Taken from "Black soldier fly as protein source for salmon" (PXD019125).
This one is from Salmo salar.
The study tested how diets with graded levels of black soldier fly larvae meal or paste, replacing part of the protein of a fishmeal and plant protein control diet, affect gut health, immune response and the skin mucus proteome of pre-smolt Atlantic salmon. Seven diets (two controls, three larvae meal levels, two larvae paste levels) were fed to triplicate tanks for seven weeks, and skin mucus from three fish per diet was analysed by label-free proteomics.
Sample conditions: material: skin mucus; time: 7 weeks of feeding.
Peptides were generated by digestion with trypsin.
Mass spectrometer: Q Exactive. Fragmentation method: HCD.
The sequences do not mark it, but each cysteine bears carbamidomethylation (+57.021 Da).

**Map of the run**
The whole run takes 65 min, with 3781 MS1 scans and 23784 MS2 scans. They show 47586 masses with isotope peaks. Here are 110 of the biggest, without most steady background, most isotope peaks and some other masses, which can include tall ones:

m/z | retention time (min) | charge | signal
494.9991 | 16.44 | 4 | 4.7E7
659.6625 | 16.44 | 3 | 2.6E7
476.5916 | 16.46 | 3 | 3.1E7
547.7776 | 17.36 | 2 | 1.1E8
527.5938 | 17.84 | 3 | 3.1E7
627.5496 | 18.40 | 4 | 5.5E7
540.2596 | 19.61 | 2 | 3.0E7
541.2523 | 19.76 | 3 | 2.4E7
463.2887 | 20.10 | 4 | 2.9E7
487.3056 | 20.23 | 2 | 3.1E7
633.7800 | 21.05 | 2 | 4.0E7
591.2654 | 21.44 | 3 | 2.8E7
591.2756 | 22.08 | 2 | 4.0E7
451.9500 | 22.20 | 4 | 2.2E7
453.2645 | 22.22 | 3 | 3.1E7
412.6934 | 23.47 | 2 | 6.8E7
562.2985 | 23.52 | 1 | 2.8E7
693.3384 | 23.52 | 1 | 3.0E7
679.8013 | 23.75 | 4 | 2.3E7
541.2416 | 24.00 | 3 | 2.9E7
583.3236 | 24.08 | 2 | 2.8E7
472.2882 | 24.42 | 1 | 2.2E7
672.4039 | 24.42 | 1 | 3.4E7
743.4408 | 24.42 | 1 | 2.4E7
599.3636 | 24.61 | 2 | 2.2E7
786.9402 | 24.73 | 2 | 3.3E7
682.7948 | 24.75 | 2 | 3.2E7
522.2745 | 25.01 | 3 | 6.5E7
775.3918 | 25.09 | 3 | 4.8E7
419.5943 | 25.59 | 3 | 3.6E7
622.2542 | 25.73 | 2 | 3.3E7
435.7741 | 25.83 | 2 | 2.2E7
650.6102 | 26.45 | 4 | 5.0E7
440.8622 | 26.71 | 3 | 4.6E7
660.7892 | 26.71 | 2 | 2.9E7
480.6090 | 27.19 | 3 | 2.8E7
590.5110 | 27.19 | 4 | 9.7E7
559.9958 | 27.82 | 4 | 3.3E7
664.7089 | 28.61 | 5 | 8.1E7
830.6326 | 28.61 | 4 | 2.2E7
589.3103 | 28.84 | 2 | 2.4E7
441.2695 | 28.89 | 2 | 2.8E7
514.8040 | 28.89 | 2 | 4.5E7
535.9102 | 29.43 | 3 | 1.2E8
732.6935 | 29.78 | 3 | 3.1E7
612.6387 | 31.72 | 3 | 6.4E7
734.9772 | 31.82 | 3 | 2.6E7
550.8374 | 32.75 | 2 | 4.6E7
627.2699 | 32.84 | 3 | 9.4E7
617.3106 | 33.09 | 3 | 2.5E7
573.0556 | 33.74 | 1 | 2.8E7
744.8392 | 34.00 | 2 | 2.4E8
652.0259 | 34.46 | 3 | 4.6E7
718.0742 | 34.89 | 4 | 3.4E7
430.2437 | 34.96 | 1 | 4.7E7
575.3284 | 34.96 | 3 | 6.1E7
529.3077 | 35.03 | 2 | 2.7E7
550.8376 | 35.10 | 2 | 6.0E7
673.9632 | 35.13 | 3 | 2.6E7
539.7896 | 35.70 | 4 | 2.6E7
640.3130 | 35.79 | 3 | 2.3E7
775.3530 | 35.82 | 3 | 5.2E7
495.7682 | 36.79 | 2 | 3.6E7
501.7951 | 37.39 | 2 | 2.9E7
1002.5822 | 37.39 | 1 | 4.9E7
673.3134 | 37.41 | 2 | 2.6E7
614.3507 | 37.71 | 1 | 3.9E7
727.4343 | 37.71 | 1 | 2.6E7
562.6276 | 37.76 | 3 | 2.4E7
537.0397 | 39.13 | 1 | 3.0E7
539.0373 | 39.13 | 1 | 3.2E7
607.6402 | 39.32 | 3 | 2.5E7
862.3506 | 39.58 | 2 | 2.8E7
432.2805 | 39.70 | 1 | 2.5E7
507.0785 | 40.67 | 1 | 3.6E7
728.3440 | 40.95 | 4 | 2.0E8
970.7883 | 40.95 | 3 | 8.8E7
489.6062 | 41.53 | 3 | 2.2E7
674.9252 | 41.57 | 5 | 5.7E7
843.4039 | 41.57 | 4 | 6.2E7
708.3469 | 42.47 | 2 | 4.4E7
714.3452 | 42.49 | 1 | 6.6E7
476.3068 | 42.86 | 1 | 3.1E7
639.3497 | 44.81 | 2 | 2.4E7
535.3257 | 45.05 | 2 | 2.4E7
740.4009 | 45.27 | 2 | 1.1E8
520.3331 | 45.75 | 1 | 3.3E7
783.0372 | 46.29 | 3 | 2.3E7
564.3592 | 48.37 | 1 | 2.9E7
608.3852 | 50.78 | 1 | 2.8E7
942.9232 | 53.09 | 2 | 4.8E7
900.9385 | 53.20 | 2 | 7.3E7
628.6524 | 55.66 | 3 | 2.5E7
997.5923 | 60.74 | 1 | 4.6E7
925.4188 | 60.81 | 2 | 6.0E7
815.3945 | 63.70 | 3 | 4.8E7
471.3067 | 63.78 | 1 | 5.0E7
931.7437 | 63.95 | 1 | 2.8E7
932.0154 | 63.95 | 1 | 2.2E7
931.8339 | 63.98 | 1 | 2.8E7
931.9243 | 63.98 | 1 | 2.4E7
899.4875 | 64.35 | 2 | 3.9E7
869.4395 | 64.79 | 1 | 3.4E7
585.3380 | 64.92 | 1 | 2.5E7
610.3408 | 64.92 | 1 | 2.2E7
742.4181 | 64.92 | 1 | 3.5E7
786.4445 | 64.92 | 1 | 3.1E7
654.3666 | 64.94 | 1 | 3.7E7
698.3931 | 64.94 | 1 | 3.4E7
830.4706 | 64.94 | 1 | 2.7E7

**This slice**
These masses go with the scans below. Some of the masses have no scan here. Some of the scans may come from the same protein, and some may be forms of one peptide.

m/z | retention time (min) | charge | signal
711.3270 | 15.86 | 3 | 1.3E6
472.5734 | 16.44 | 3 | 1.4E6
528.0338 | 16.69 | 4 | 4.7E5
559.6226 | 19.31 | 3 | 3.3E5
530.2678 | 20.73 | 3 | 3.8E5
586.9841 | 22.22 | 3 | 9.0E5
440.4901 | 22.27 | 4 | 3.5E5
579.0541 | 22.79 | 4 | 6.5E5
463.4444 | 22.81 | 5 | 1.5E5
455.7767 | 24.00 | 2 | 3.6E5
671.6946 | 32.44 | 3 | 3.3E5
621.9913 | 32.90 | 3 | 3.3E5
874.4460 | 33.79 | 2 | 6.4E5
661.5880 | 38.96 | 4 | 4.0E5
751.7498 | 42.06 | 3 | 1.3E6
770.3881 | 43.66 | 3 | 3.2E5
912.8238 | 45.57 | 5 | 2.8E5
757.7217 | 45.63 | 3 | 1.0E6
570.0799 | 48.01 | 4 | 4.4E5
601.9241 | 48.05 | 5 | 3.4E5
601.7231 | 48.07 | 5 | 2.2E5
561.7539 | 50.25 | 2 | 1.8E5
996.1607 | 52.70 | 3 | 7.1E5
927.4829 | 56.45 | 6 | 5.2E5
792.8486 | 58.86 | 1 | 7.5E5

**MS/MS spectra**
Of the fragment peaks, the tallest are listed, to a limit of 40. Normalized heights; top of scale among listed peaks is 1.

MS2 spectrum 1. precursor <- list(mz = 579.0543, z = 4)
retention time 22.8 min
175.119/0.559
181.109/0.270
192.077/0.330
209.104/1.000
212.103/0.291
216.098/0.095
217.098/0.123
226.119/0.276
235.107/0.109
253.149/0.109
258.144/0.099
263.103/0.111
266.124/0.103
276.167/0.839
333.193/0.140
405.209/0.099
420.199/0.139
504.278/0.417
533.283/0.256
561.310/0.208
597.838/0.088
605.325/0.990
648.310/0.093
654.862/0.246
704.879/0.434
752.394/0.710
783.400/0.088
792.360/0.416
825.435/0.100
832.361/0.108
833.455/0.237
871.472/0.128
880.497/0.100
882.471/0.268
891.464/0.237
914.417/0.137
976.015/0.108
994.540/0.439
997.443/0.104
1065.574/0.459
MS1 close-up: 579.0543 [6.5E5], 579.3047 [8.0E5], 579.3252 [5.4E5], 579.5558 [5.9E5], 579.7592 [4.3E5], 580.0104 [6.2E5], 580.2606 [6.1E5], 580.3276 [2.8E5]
Top candidate: AHGPGLDSGITNKANKFTVETR (0.99)
Source protein: Filamin-A isoform X1 (LOC100380643, A0A1S3LGS3)
Ion assignments:
175.12: y1+
181.11: a2+
209.10: b2+
212.10: int(GPG)
216.10: int(TN)
258.14: int(SGI)
266.12: b3+
276.17: y2+
405.21: y3+
420.20: b5+
504.28: y4+
533.28: b6+
605.33: y5+
648.31: b7+
704.88: y12++
752.39: y6+
792.36: b9+
833.46: y15++
880.50: y7+
976.02: y18++
994.54: y8+
1065.57: y9+

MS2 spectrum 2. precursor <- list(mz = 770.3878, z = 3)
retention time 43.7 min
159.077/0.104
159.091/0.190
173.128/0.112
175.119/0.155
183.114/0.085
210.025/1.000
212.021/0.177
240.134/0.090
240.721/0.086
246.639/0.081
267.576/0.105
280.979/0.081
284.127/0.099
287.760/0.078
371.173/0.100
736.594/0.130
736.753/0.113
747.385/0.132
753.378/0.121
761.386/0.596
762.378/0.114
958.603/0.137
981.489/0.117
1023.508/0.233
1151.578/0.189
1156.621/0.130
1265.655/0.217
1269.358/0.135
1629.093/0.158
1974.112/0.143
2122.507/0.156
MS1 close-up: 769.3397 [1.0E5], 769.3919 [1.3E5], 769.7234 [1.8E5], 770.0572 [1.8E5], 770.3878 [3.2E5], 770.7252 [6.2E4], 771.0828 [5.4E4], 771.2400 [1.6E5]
Top candidate: GTIDNDAVEKLQYVNELTER as its M+2 isotope (0.90)
Source protein: Guanylate-binding protein 1 (LOC106582502, A0A1S3P0S8)
Ion assignments:
159.08: b2+
175.12: y1+
761.39: y6+
1023.51: y8+
1151.58: y9+

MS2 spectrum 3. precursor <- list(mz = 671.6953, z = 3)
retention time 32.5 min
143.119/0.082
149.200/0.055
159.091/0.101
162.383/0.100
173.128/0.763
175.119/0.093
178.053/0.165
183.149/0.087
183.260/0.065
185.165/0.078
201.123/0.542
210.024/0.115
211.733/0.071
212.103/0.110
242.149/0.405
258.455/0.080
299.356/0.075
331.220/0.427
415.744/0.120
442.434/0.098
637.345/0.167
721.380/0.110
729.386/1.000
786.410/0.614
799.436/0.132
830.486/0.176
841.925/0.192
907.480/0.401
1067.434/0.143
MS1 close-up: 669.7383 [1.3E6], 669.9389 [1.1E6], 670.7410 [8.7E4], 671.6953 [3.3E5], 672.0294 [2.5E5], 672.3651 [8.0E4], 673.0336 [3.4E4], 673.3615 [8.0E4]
Top candidate: TVIQNPSGAVTDAVITDRR (0.90)
Source protein: Filamin-A isoform X1 (LOC100380643, A0A1S3LGS3)
Ion assignments:
173.13: a2+
175.12: y1+
201.12: b2+
212.10: int(NP)
242.15: int(IQ)
331.22: y2+
415.74: y7++
637.35: y12++
729.39: y14++
786.41: y15++
830.49: y7+
841.93: y16-NH3++

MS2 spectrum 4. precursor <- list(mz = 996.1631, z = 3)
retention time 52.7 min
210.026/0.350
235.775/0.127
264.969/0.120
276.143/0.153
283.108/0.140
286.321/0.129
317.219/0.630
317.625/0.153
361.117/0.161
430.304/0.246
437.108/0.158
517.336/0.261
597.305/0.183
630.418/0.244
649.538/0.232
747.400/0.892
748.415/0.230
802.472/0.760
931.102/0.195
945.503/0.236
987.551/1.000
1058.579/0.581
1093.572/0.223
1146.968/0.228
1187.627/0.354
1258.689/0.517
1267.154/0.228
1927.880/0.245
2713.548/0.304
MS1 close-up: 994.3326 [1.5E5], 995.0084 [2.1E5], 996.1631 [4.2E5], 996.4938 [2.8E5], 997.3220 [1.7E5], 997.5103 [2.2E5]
Top candidate: TGLKAFEPTFFNVDCAEAGQGDISIGIK as its M+1 isotope (0.90)
Source protein: Filamin-A isoform X1 (LOC100380643, A0A1S3LGS3)
Ion assignments:
317.22: y3+
361.12: int(CAE)
430.30: y4+
517.34: y5+
630.42: y6+
747.40: b7+
802.47: y8+
945.50: b9+
987.55: y10+
1058.58: y11+
1187.63: y12+
1927.88: b17+

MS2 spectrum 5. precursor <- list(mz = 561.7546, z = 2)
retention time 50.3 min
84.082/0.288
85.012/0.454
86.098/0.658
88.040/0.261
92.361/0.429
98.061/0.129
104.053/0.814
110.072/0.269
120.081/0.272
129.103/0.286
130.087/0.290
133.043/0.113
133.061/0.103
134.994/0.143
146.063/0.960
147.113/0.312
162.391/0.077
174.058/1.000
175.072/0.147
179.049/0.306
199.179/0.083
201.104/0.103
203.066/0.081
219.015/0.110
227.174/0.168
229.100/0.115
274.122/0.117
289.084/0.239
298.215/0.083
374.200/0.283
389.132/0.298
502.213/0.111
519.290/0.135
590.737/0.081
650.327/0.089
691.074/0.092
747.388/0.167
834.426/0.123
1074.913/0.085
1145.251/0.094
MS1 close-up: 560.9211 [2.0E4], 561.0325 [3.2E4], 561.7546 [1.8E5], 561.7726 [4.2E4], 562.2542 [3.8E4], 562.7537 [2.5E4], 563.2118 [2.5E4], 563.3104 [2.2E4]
Top candidate: [Acetyl]-MDSPMCLVK (0.99)
Source protein: Guanylate-binding protein 1 (LOC106582502, A0A1S3P0S8)
Ion assignments:
84.08: imm. K-NH3
86.10: imm. L/I
88.04: imm. D
104.05: imm. M
129.10: y1-H2O+
130.09: y1-NH3+
133.04: imm. C(cam)
146.06: a1+
147.11: y1+
174.06: b1+
175.07: int(DS-CO)
201.10: int(PM-CO)
203.07: int(DS)
229.10: int(PM)
274.12: int(CL)
289.08: b2+
374.20: y6++
389.13: int(PMC)
502.21: int(PMCL)
519.29: y4+
650.33: y5+
747.39: y6+
834.43: y7+

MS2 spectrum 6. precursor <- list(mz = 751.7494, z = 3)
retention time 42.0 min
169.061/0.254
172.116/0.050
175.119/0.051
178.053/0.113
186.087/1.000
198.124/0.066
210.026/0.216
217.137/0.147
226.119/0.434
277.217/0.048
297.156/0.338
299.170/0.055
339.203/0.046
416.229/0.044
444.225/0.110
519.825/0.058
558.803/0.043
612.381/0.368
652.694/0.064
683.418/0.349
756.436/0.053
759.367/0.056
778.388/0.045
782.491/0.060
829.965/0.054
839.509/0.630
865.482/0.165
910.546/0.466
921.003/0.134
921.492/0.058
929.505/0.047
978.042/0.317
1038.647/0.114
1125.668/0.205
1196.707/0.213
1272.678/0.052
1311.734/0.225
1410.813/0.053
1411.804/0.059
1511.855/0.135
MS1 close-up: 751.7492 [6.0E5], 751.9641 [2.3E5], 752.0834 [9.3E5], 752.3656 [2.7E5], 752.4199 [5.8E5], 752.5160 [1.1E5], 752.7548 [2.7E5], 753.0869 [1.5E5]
Top candidate: ANIPQAFTVDASKAGVAPLQVR (0.99)
Source protein: Filamin-A isoform X1 (LOC100380643, A0A1S3LGS3)
Ion assignments:
169.06: b2-NH3+
175.12: y1+
186.09: b2+
198.12: int(PQ-CO)
226.12: int(PQ)
297.16: int(PQA)
299.17: b3+
339.20: int(IPQ)
444.23: int(PQAF)
519.83: y10++
612.38: y5+
683.42: y6+
756.44: y15++
782.49: y7+
829.97: y16++
839.51: y8+
865.48: y17++
910.55: y9+
921.00: y18-NH3++
929.51: y18++
978.04: y19++
1038.65: y10+
1125.67: y11+
1196.71: y12+
1311.73: y13+
1410.81: y14+
1411.80: y14+ isotope
1511.86: y15+

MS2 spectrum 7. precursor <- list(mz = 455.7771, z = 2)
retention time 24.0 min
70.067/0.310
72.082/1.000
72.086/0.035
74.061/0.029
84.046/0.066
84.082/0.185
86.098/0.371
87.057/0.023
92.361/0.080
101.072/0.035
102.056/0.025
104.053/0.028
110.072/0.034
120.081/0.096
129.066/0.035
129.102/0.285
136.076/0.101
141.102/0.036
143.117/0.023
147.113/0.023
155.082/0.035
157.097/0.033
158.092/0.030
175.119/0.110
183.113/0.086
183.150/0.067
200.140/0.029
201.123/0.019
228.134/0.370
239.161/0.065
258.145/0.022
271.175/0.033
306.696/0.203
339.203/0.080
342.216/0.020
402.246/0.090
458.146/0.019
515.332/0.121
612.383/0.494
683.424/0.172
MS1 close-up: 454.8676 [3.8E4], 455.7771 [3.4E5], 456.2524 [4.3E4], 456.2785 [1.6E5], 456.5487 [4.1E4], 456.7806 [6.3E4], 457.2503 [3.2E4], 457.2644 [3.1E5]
Against scan 6, the neutral mass is about 1342.69 Da lighter. Shared peaks include that scan's y1+, y5+ and y6+. Moved by the same mass, divided by the ion's charge: that scan's y19++ to 306.70 (y5++ here).
Top candidate: AGVAPLQVR (0.98)
Source protein: Filamin-A isoform X1 (LOC100380643, A0A1S3LGS3)
Ion assignments:
70.07: imm. P
72.08: imm. V
84.05: imm. Q-NH3
86.10: imm. L/I
101.07: a2+
129.07: b2+
129.10: int(GV-CO)
157.10: int(GV)
158.09: y1-NH3+
175.12: y1+
200.14: a3+
228.13: b3+
306.70: y5++
339.20: int(PLQ)
342.22: y6++
402.25: y3+
515.33: y4+
612.38: y5+
683.42: y6+

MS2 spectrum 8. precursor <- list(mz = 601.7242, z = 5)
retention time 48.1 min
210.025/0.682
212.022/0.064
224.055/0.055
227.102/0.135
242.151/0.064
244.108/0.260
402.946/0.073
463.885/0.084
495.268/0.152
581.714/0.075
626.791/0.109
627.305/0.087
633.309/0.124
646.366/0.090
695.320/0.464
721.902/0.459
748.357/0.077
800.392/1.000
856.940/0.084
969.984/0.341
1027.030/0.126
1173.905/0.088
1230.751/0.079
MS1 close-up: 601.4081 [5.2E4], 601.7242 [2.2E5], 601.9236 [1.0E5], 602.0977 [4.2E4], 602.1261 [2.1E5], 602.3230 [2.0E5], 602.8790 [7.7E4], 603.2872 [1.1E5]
Top candidate: LLGWIQNKLPEIPIHNFSRDWQSGR (0.90)
Source protein: Filamin-A isoform X1 (LOC100380643, A0A1S3LGS3)
Ion assignments:
227.10: int(PE)
242.15: int(IQ)
244.11: int(GW)
463.89: y11+++
626.79: y10++
633.31: y5+
695.32: y11++
800.39: y13++
856.94: y14++
969.98: y16++

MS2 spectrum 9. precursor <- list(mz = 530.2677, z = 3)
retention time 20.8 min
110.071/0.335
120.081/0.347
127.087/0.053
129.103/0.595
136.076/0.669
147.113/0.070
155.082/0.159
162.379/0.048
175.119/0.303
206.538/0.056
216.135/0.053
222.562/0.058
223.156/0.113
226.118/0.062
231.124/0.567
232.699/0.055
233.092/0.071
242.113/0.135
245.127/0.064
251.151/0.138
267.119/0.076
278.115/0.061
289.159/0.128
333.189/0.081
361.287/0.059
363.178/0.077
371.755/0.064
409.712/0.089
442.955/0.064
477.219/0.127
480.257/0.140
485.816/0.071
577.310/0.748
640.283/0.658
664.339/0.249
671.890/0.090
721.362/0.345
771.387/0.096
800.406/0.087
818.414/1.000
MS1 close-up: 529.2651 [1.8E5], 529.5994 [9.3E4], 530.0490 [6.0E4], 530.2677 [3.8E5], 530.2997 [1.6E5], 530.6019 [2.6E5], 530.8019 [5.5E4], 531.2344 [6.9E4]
Top candidate: YNDKHIPGSPFSAR (0.99)
Source protein: Filamin-A isoform X1 (LOC100380643, A0A1S3LGS3)
Ion assignments:
110.07: imm. H
120.08: imm. F
127.09: int(PG-CO)
136.08: imm. Y
155.08: int(PG)
175.12: y1+
223.16: int(HI-CO)
242.11: int(PGS)
245.13: int(PF)
251.15: int(HI)
278.12: b2+
289.16: y5++
333.19: y3+
409.71: y8++
480.26: y4+
577.31: y5+
640.28: b5-H2O+
664.34: y6+
721.36: y7+
771.39: b6+
800.41: y8-H2O+
818.41: y8+

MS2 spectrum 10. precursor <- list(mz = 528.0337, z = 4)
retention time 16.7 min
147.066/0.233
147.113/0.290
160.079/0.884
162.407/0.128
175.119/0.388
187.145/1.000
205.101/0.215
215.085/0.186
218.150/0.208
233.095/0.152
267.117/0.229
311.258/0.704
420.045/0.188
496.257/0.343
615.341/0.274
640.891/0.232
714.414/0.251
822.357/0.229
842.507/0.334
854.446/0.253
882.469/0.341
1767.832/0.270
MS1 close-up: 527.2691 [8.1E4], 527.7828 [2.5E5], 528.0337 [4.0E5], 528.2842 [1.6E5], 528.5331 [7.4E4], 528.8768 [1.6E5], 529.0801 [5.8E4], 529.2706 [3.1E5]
Top candidate: MTIGAGCHPNKVKVSGPGVAK as its M+1 isotope (0.90)
Source protein: Filamin-A isoform X1 (LOC100380643, A0A1S3LGS3)
Ion assignments:
147.11: y1+
205.10: a2+
215.09: b2-H2O+
218.15: y2+
233.10: b2+
615.34: y7+
640.89: y13++
714.41: y8+
842.51: y9+

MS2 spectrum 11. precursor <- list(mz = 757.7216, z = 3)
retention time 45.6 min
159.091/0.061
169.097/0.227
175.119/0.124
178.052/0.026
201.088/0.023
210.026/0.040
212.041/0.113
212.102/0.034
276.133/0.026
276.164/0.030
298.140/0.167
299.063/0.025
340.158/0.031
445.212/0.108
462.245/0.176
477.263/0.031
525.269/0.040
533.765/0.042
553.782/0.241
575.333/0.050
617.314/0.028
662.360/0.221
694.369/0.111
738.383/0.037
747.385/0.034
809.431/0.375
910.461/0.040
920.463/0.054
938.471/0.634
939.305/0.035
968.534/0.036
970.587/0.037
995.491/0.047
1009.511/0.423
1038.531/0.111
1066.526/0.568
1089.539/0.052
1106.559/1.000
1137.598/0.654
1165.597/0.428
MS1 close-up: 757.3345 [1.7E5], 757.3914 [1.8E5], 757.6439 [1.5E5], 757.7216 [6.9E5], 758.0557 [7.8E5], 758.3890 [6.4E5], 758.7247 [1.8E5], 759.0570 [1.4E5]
Top candidate: AGGPGLERAEAGVPAEFSIWTR (0.99)
Source protein: Filamin-A isoform X1 (LOC100380643, A0A1S3LGS3)
Ion assignments:
159.09: imm. W
169.10: int(PA)
175.12: y1+
201.09: int(AE)
212.10: int(GGP)
276.16: y2+
298.14: int(PAE)
340.16: b5+
445.21: y3-NH3+
462.25: y3+
533.77: b12++
553.78: y9++
575.33: y4+
662.36: y5+
738.38: b8+
809.43: b9+
920.46: b10-H2O+
938.47: b10+
1009.51: b11+
1038.53: a12+
1066.53: b12+
1089.54: y9-NH3+
1106.56: y9+
1137.60: a13+
1165.60: b13+

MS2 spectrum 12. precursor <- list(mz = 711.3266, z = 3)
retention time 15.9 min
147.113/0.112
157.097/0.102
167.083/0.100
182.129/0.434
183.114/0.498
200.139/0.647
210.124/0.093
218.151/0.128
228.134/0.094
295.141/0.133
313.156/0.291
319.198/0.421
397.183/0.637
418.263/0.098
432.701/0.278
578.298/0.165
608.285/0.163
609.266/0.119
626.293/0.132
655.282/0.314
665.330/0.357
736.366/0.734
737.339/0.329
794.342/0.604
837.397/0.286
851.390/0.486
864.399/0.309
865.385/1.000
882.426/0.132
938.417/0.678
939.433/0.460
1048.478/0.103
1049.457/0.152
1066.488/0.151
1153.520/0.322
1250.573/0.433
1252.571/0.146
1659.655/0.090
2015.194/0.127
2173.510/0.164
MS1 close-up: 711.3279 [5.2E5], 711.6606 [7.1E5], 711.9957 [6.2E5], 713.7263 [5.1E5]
Top candidate: QVSSSHQGAPSQSDASCVTAK (0.99)
Source protein: Filamin-A isoform X1 (LOC100380643, A0A1S3LGS3)
Ion assignments:
147.11: y1+
200.14: a2+
210.12: b2-H2O+
218.15: y2+
228.13: b2+
319.20: y3+
397.18: b8-H2O++
418.26: y4+
432.70: b9-H2O++
578.30: y5+
608.29: b6-H2O+
609.27: b6-NH3+
626.29: b6+
665.33: y6+
736.37: y7+
794.34: b8-NH3+
851.39: y8+
864.40: b9-H2O+
865.39: b9-NH3+
938.42: y9+
1048.48: b11-H2O+
1049.46: b11-NH3+
1066.49: b11+
1153.52: y11+
1250.57: y12+

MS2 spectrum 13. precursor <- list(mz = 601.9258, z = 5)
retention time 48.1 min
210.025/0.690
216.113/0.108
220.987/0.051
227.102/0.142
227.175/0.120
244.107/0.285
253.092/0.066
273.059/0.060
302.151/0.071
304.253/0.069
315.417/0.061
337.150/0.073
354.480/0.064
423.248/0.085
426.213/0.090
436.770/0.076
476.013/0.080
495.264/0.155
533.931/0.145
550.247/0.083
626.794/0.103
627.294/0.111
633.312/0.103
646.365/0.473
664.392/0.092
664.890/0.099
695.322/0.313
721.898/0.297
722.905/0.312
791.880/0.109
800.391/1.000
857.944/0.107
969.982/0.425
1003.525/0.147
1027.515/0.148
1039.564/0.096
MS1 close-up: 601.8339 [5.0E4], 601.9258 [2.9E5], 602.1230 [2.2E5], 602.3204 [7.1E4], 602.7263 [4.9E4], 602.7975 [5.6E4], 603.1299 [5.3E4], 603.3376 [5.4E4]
Top candidate: LLGWIQNKLPEIPIHNFSRDWQSGR as its M+1 isotope (0.90)
Source protein: Filamin-A isoform X1 (LOC100380643, A0A1S3LGS3)
Ion assignments:
227.18: b2+
302.15: y7+++
533.93: y13+++
626.79: y10++
627.29: y10++ isotope
633.31: y5+
695.32: y11++
791.88: y13-NH3++
800.39: y13++
969.98: y16++

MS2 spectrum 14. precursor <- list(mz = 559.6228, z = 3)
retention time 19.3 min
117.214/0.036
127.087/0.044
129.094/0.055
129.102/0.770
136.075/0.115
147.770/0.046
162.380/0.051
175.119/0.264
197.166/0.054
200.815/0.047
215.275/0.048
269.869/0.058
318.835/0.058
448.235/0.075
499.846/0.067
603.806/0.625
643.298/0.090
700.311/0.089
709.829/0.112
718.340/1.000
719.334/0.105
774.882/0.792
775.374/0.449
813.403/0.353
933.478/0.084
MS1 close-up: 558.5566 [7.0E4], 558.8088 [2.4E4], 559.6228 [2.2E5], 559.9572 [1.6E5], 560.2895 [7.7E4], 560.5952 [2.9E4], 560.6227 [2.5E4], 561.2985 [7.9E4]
Top candidate: KINDYNVPRECIR (0.90)
Source protein: Guanylate-binding protein 1 (LOC106582502, A0A1S3P0S8)
Ion assignments:
136.08: imm. Y
175.12: y1+
448.24: y3+
603.81: y9++
709.83: y11-NH3++
718.34: y11++
774.88: y12++
813.40: y6-NH3+

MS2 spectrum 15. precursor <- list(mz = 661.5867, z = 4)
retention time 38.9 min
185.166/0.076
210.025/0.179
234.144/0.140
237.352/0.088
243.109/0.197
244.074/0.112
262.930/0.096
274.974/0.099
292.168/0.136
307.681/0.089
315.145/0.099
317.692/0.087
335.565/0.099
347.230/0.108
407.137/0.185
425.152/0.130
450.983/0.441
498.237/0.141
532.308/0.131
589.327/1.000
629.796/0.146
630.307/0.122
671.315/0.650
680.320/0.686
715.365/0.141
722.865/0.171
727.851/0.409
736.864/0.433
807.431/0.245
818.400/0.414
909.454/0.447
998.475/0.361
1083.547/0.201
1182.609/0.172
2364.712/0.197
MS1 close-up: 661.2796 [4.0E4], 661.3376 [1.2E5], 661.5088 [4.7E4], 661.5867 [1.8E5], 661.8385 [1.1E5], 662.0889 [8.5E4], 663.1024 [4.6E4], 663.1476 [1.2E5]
Top candidate: CTYKPTLEGAHTIYVTFAGGQISK as its M+1 isotope (0.90)
Source protein: Filamin-A isoform X1 (LOC100380643, A0A1S3LGS3)
Ion assignments:
234.14: y2+
243.11: int(GGQ)
244.07: b2-H2O+
347.23: y3+
407.14: b3-H2O+
425.15: b3+
532.31: y5+
589.33: y6+
629.80: b11++
671.32: b12-H2O++
680.32: b12++
727.85: b13-H2O++
736.86: b13++
807.43: y8+
818.40: b14++
909.45: b16-H2O++
1182.61: y22-NH3++

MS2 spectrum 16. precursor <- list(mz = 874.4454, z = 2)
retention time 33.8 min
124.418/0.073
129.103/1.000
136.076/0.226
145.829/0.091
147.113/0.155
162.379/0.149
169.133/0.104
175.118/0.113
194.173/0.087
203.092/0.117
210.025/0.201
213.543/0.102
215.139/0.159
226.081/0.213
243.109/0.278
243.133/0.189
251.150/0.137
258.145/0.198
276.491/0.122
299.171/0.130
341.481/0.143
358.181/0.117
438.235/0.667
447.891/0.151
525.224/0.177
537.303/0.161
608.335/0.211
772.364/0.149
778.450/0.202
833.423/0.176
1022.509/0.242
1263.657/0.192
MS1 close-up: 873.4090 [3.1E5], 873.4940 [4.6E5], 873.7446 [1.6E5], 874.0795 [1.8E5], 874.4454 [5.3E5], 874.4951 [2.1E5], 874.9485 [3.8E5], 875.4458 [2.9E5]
Top candidate: IENQAAVDEGLAVYQK (0.99)
Source protein: Guanylate-binding protein 1 (LOC106582502, A0A1S3P0S8)
Ion assignments:
129.10: y1-H2O+
136.08: imm. Y
147.11: y1+
215.14: a2+
243.11: int(NQ)
243.13: b2+
258.15: y2-NH3+
438.24: y3+
537.30: y4+
608.34: y5+
778.45: y7+
1022.51: y9+
1263.66: y12+

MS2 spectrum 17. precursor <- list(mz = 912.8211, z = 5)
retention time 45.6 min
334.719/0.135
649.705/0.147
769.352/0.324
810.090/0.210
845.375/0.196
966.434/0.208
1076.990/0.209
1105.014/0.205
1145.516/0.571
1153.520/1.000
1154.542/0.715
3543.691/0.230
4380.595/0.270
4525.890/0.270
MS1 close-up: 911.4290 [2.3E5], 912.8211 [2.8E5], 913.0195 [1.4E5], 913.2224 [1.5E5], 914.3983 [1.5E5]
Top candidate: ALLEN[Deamidated]LSAQMDQGMKEGTYATPGGYELYCNHHDNIVAQYR as its M+1 isotope (0.30) / ALLENLSAQMDQGMKEGTYATPGGYELYCNHHDNIVAQYR as its M+2 isotope (0.10) / ALLENLSAQ[Deamidated]MDQGMKEGTYATPGGYELYCNHHDNIVAQYR as its M+1 isotope (0.10) / ALLENLSAQMDQ[Deamidated]GMKEGTYATPGGYELYCNHHDNIVAQYR as its M+1 isotope (0.10)
The 1 Da shift has two readings: isotope or deamidation.
Source protein: Guanylate-binding protein 1 (LOC106582502, A0A1S3P0S8), if the peptide is right
Ion assignments, taking the likeliest candidate:
769.35: y19+++
845.38: y13++
966.43: y15++
1076.99: b20++
1105.01: y18++
1153.52: y19++

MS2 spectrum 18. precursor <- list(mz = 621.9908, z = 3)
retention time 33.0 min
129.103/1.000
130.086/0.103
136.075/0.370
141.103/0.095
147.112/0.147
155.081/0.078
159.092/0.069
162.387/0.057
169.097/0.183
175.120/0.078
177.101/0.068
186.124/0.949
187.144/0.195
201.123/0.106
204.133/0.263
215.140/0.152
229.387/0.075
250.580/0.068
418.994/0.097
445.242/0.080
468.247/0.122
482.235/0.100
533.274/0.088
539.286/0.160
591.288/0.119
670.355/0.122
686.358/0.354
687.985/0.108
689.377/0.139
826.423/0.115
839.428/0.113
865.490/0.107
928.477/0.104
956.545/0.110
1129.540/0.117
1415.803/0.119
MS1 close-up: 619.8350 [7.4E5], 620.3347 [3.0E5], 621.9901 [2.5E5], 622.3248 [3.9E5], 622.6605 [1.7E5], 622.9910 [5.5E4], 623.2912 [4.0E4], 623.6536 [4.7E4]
Top candidate: NVTKDHIQEIFATYGK (0.90)
Source protein: RNA-binding protein with serine-rich domain 1 (LOC106601855, A0A1S3RCA7)
Ion assignments:
129.10: y1-H2O+
130.09: y1-NH3+
136.08: imm. Y
147.11: y1+
186.12: a2+
201.12: int(VT)
204.13: y2+
468.25: y4+
482.24: int(TKDH)
533.27: b9++
539.29: y5+
686.36: y6+
928.48: y8+

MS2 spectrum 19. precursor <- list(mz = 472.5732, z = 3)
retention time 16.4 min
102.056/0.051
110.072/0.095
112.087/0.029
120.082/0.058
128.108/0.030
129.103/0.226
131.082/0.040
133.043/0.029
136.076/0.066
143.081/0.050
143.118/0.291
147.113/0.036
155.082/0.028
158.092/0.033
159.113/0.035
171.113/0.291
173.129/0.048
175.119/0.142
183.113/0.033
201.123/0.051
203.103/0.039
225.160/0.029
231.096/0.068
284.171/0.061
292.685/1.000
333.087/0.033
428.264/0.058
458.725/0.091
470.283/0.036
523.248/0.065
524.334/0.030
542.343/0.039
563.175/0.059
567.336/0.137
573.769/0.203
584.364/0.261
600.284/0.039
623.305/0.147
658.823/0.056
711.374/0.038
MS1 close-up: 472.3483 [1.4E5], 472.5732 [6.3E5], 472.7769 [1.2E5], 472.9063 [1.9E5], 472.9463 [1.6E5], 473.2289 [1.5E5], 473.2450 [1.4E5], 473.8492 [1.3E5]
Top candidate: VAVTEGCDPGRVR (0.99)
Source protein: Filamin-A isoform X1 (LOC100380643, A0A1S3LGS3)
Ion assignments:
102.06: imm. E
112.09: imm. R-NH3
133.04: imm. C(cam)
143.12: a2+
155.08: int(PG)
158.09: y1-NH3+
171.11: b2+
173.13: int(VT-CO)
175.12: y1+
183.11: int(VT-H2O)
201.12: int(VT)
203.10: int(TE-CO)
231.10: int(TE)
284.17: y5-NH3++
292.69: y5++
333.09: int(GCD)
458.73: y8++
470.28: y4-NH3+
523.25: y9++
567.34: y5-NH3+
573.77: y10++
584.36: y5+
623.31: y11++
658.82: y12++

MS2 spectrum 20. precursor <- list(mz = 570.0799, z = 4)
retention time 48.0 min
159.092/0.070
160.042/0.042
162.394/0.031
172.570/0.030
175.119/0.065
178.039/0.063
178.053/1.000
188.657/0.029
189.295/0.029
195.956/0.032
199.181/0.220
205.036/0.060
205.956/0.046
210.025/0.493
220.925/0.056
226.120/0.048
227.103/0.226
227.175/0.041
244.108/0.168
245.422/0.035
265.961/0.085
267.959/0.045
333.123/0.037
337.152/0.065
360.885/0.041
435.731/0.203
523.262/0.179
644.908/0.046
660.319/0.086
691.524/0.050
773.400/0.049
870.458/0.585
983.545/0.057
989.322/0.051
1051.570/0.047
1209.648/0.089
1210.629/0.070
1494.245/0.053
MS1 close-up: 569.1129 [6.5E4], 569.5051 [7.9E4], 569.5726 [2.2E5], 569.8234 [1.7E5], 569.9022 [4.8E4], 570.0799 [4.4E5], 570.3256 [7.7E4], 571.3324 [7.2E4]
Top candidate: LLGWIQNKLPEIPIHNFSR as its M+2 isotope (0.85)
Source protein: Filamin-A isoform X1 (LOC100380643, A0A1S3LGS3)
Ion assignments:
159.09: imm. W
175.12: y1+
199.18: a2+
227.18: b2+
435.73: y7++
523.26: y4+
660.32: y5+
773.40: y6+
870.46: y7+
983.55: y8+
1209.65: y10+

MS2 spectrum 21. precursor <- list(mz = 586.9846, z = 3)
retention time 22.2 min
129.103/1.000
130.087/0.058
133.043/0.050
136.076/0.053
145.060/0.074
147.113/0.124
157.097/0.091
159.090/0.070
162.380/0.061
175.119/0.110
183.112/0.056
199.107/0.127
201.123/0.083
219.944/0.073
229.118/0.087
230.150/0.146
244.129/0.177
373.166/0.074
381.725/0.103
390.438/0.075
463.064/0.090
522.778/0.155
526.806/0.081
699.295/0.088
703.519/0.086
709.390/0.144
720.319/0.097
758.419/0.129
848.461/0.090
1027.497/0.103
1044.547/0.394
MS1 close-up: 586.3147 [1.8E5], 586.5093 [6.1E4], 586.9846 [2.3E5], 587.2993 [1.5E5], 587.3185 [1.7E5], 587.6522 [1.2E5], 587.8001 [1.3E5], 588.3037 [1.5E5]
Top candidate: SGVELTKPTHFTVNTK (0.90)
Source protein: Filamin-A isoform X1 (LOC100380643, A0A1S3LGS3)
Ion assignments:
129.10: y1-H2O+
130.09: y1-NH3+
145.06: b2+
147.11: y1+
230.15: y2-H2O+
244.13: b3+
373.17: b4+
522.78: y9++
709.39: y6+
758.42: y13++
1044.55: y9+

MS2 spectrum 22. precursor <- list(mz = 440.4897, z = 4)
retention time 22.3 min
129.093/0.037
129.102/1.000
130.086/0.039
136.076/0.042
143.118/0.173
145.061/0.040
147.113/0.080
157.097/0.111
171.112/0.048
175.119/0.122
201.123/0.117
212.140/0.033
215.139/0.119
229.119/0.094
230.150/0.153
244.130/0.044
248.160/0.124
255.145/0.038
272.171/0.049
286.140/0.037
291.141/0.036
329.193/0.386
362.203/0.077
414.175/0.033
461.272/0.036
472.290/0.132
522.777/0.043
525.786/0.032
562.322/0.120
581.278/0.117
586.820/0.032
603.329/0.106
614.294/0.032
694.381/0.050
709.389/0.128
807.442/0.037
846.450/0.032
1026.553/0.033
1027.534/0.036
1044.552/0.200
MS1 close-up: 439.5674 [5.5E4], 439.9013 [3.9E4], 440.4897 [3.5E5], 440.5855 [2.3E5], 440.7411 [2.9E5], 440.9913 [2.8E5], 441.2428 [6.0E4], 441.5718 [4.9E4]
Same neutral mass as scan 21, at another charge and at about the same time. Shared peaks include scan 21's b2+, b3+, y1+, y6+, y9+ and y9++.
Top candidate: SGVELTKPTHFTVNTK (0.99)
Source protein: Filamin-A isoform X1 (LOC100380643, A0A1S3LGS3)
Ion assignments:
129.10: y1-H2O+
130.09: y1-NH3+
145.06: b2+
147.11: y1+
230.15: y2-H2O+
244.13: b3+
248.16: y2+
286.14: int(GVE)
362.20: y3+
461.27: y4+
522.78: y9++
525.79: b10++
562.32: y5+
586.82: y10++
709.39: y6+
846.45: y7+
1044.55: y9+

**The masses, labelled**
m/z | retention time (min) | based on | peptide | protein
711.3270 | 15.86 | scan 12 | QVSSSHQGAPSQSDASCVTAK | Filamin-A isoform X1 (A0A1S3LGS3)
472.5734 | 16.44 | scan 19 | VAVTEGCDPGRVR | Filamin-A isoform X1 (A0A1S3LGS3)
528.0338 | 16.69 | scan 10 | MTIGAGCHPNKVKVSGPGVAK as its M+1 isotope | Filamin-A isoform X1 (A0A1S3LGS3)
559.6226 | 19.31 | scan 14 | KINDYNVPRECIR | Guanylate-binding protein 1 (A0A1S3P0S8)
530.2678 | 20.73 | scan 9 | YNDKHIPGSPFSAR | Filamin-A isoform X1 (A0A1S3LGS3)
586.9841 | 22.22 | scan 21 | SGVELTKPTHFTVNTK | Filamin-A isoform X1 (A0A1S3LGS3)
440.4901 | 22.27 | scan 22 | SGVELTKPTHFTVNTK | Filamin-A isoform X1 (A0A1S3LGS3)
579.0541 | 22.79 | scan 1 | AHGPGLDSGITNKANKFTVETR | Filamin-A isoform X1 (A0A1S3LGS3)
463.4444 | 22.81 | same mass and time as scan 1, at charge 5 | AHGPGLDSGITNKANKFTVETR | Filamin-A isoform X1 (A0A1S3LGS3)
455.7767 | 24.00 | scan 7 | AGVAPLQVR | Filamin-A isoform X1 (A0A1S3LGS3)
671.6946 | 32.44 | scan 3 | TVIQNPSGAVTDAVITDRR | Filamin-A isoform X1 (A0A1S3LGS3)
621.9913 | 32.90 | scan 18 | NVTKDHIQEIFATYGK | RNA-binding protein with serine-rich domain 1 (A0A1S3RCA7)
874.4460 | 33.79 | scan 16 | IENQAAVDEGLAVYQK | Guanylate-binding protein 1 (A0A1S3P0S8)
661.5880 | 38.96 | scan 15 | CTYKPTLEGAHTIYVTFAGGQISK as its M+1 isotope | Filamin-A isoform X1 (A0A1S3LGS3)
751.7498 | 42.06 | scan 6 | ANIPQAFTVDASKAGVAPLQVR | Filamin-A isoform X1 (A0A1S3LGS3)
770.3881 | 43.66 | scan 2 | GTIDNDAVEKLQYVNELTER as its M+2 isotope | Guanylate-binding protein 1 (A0A1S3P0S8)
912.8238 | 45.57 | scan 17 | ALLEN[Deamidated]LSAQMDQGMKEGTYATPGGYELYCNHHDNIVAQYR as its M+1 isotope (only a guess) | Guanylate-binding protein 1 (A0A1S3P0S8), if the peptide is right
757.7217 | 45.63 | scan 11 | AGGPGLERAEAGVPAEFSIWTR | Filamin-A isoform X1 (A0A1S3LGS3)
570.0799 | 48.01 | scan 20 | LLGWIQNKLPEIPIHNFSR as its M+2 isotope | Filamin-A isoform X1 (A0A1S3LGS3)
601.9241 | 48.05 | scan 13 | LLGWIQNKLPEIPIHNFSRDWQSGR as its M+1 isotope | Filamin-A isoform X1 (A0A1S3LGS3)
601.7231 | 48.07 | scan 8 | LLGWIQNKLPEIPIHNFSRDWQSGR | Filamin-A isoform X1 (A0A1S3LGS3)
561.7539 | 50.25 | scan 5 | [Acetyl]-MDSPMCLVK | Guanylate-binding protein 1 (A0A1S3P0S8)
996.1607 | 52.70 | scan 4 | TGLKAFEPTFFNVDCAEAGQGDISIGIK as its M+1 isotope | Filamin-A isoform X1 (A0A1S3LGS3)
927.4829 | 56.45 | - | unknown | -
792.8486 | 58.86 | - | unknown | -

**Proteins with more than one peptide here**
- Scans 1, 3, 4, 6, 7, 8, 9, 10, 11, 12, 13, 15, 19, 20, 21 and 22: 14 peptides of Filamin-A isoform X1 (LOC100380643, A0A1S3LGS3). These scans cover residues 172-196, 444-467, 763-811, 887-902, 1204-1222, 1256-1290, 1373-1394, 1838-1851, 2172-2193 and 2470-2490 of its 2573 residues.
- Scans 2, 5, 14 and 16: 4 peptides of Guanylate-binding protein 1 (LOC106582502, A0A1S3P0S8). These scans cover residues 1-9, 126-145, 207-219 and 314-329 of its 629 residues. Scan 17 may belong here too.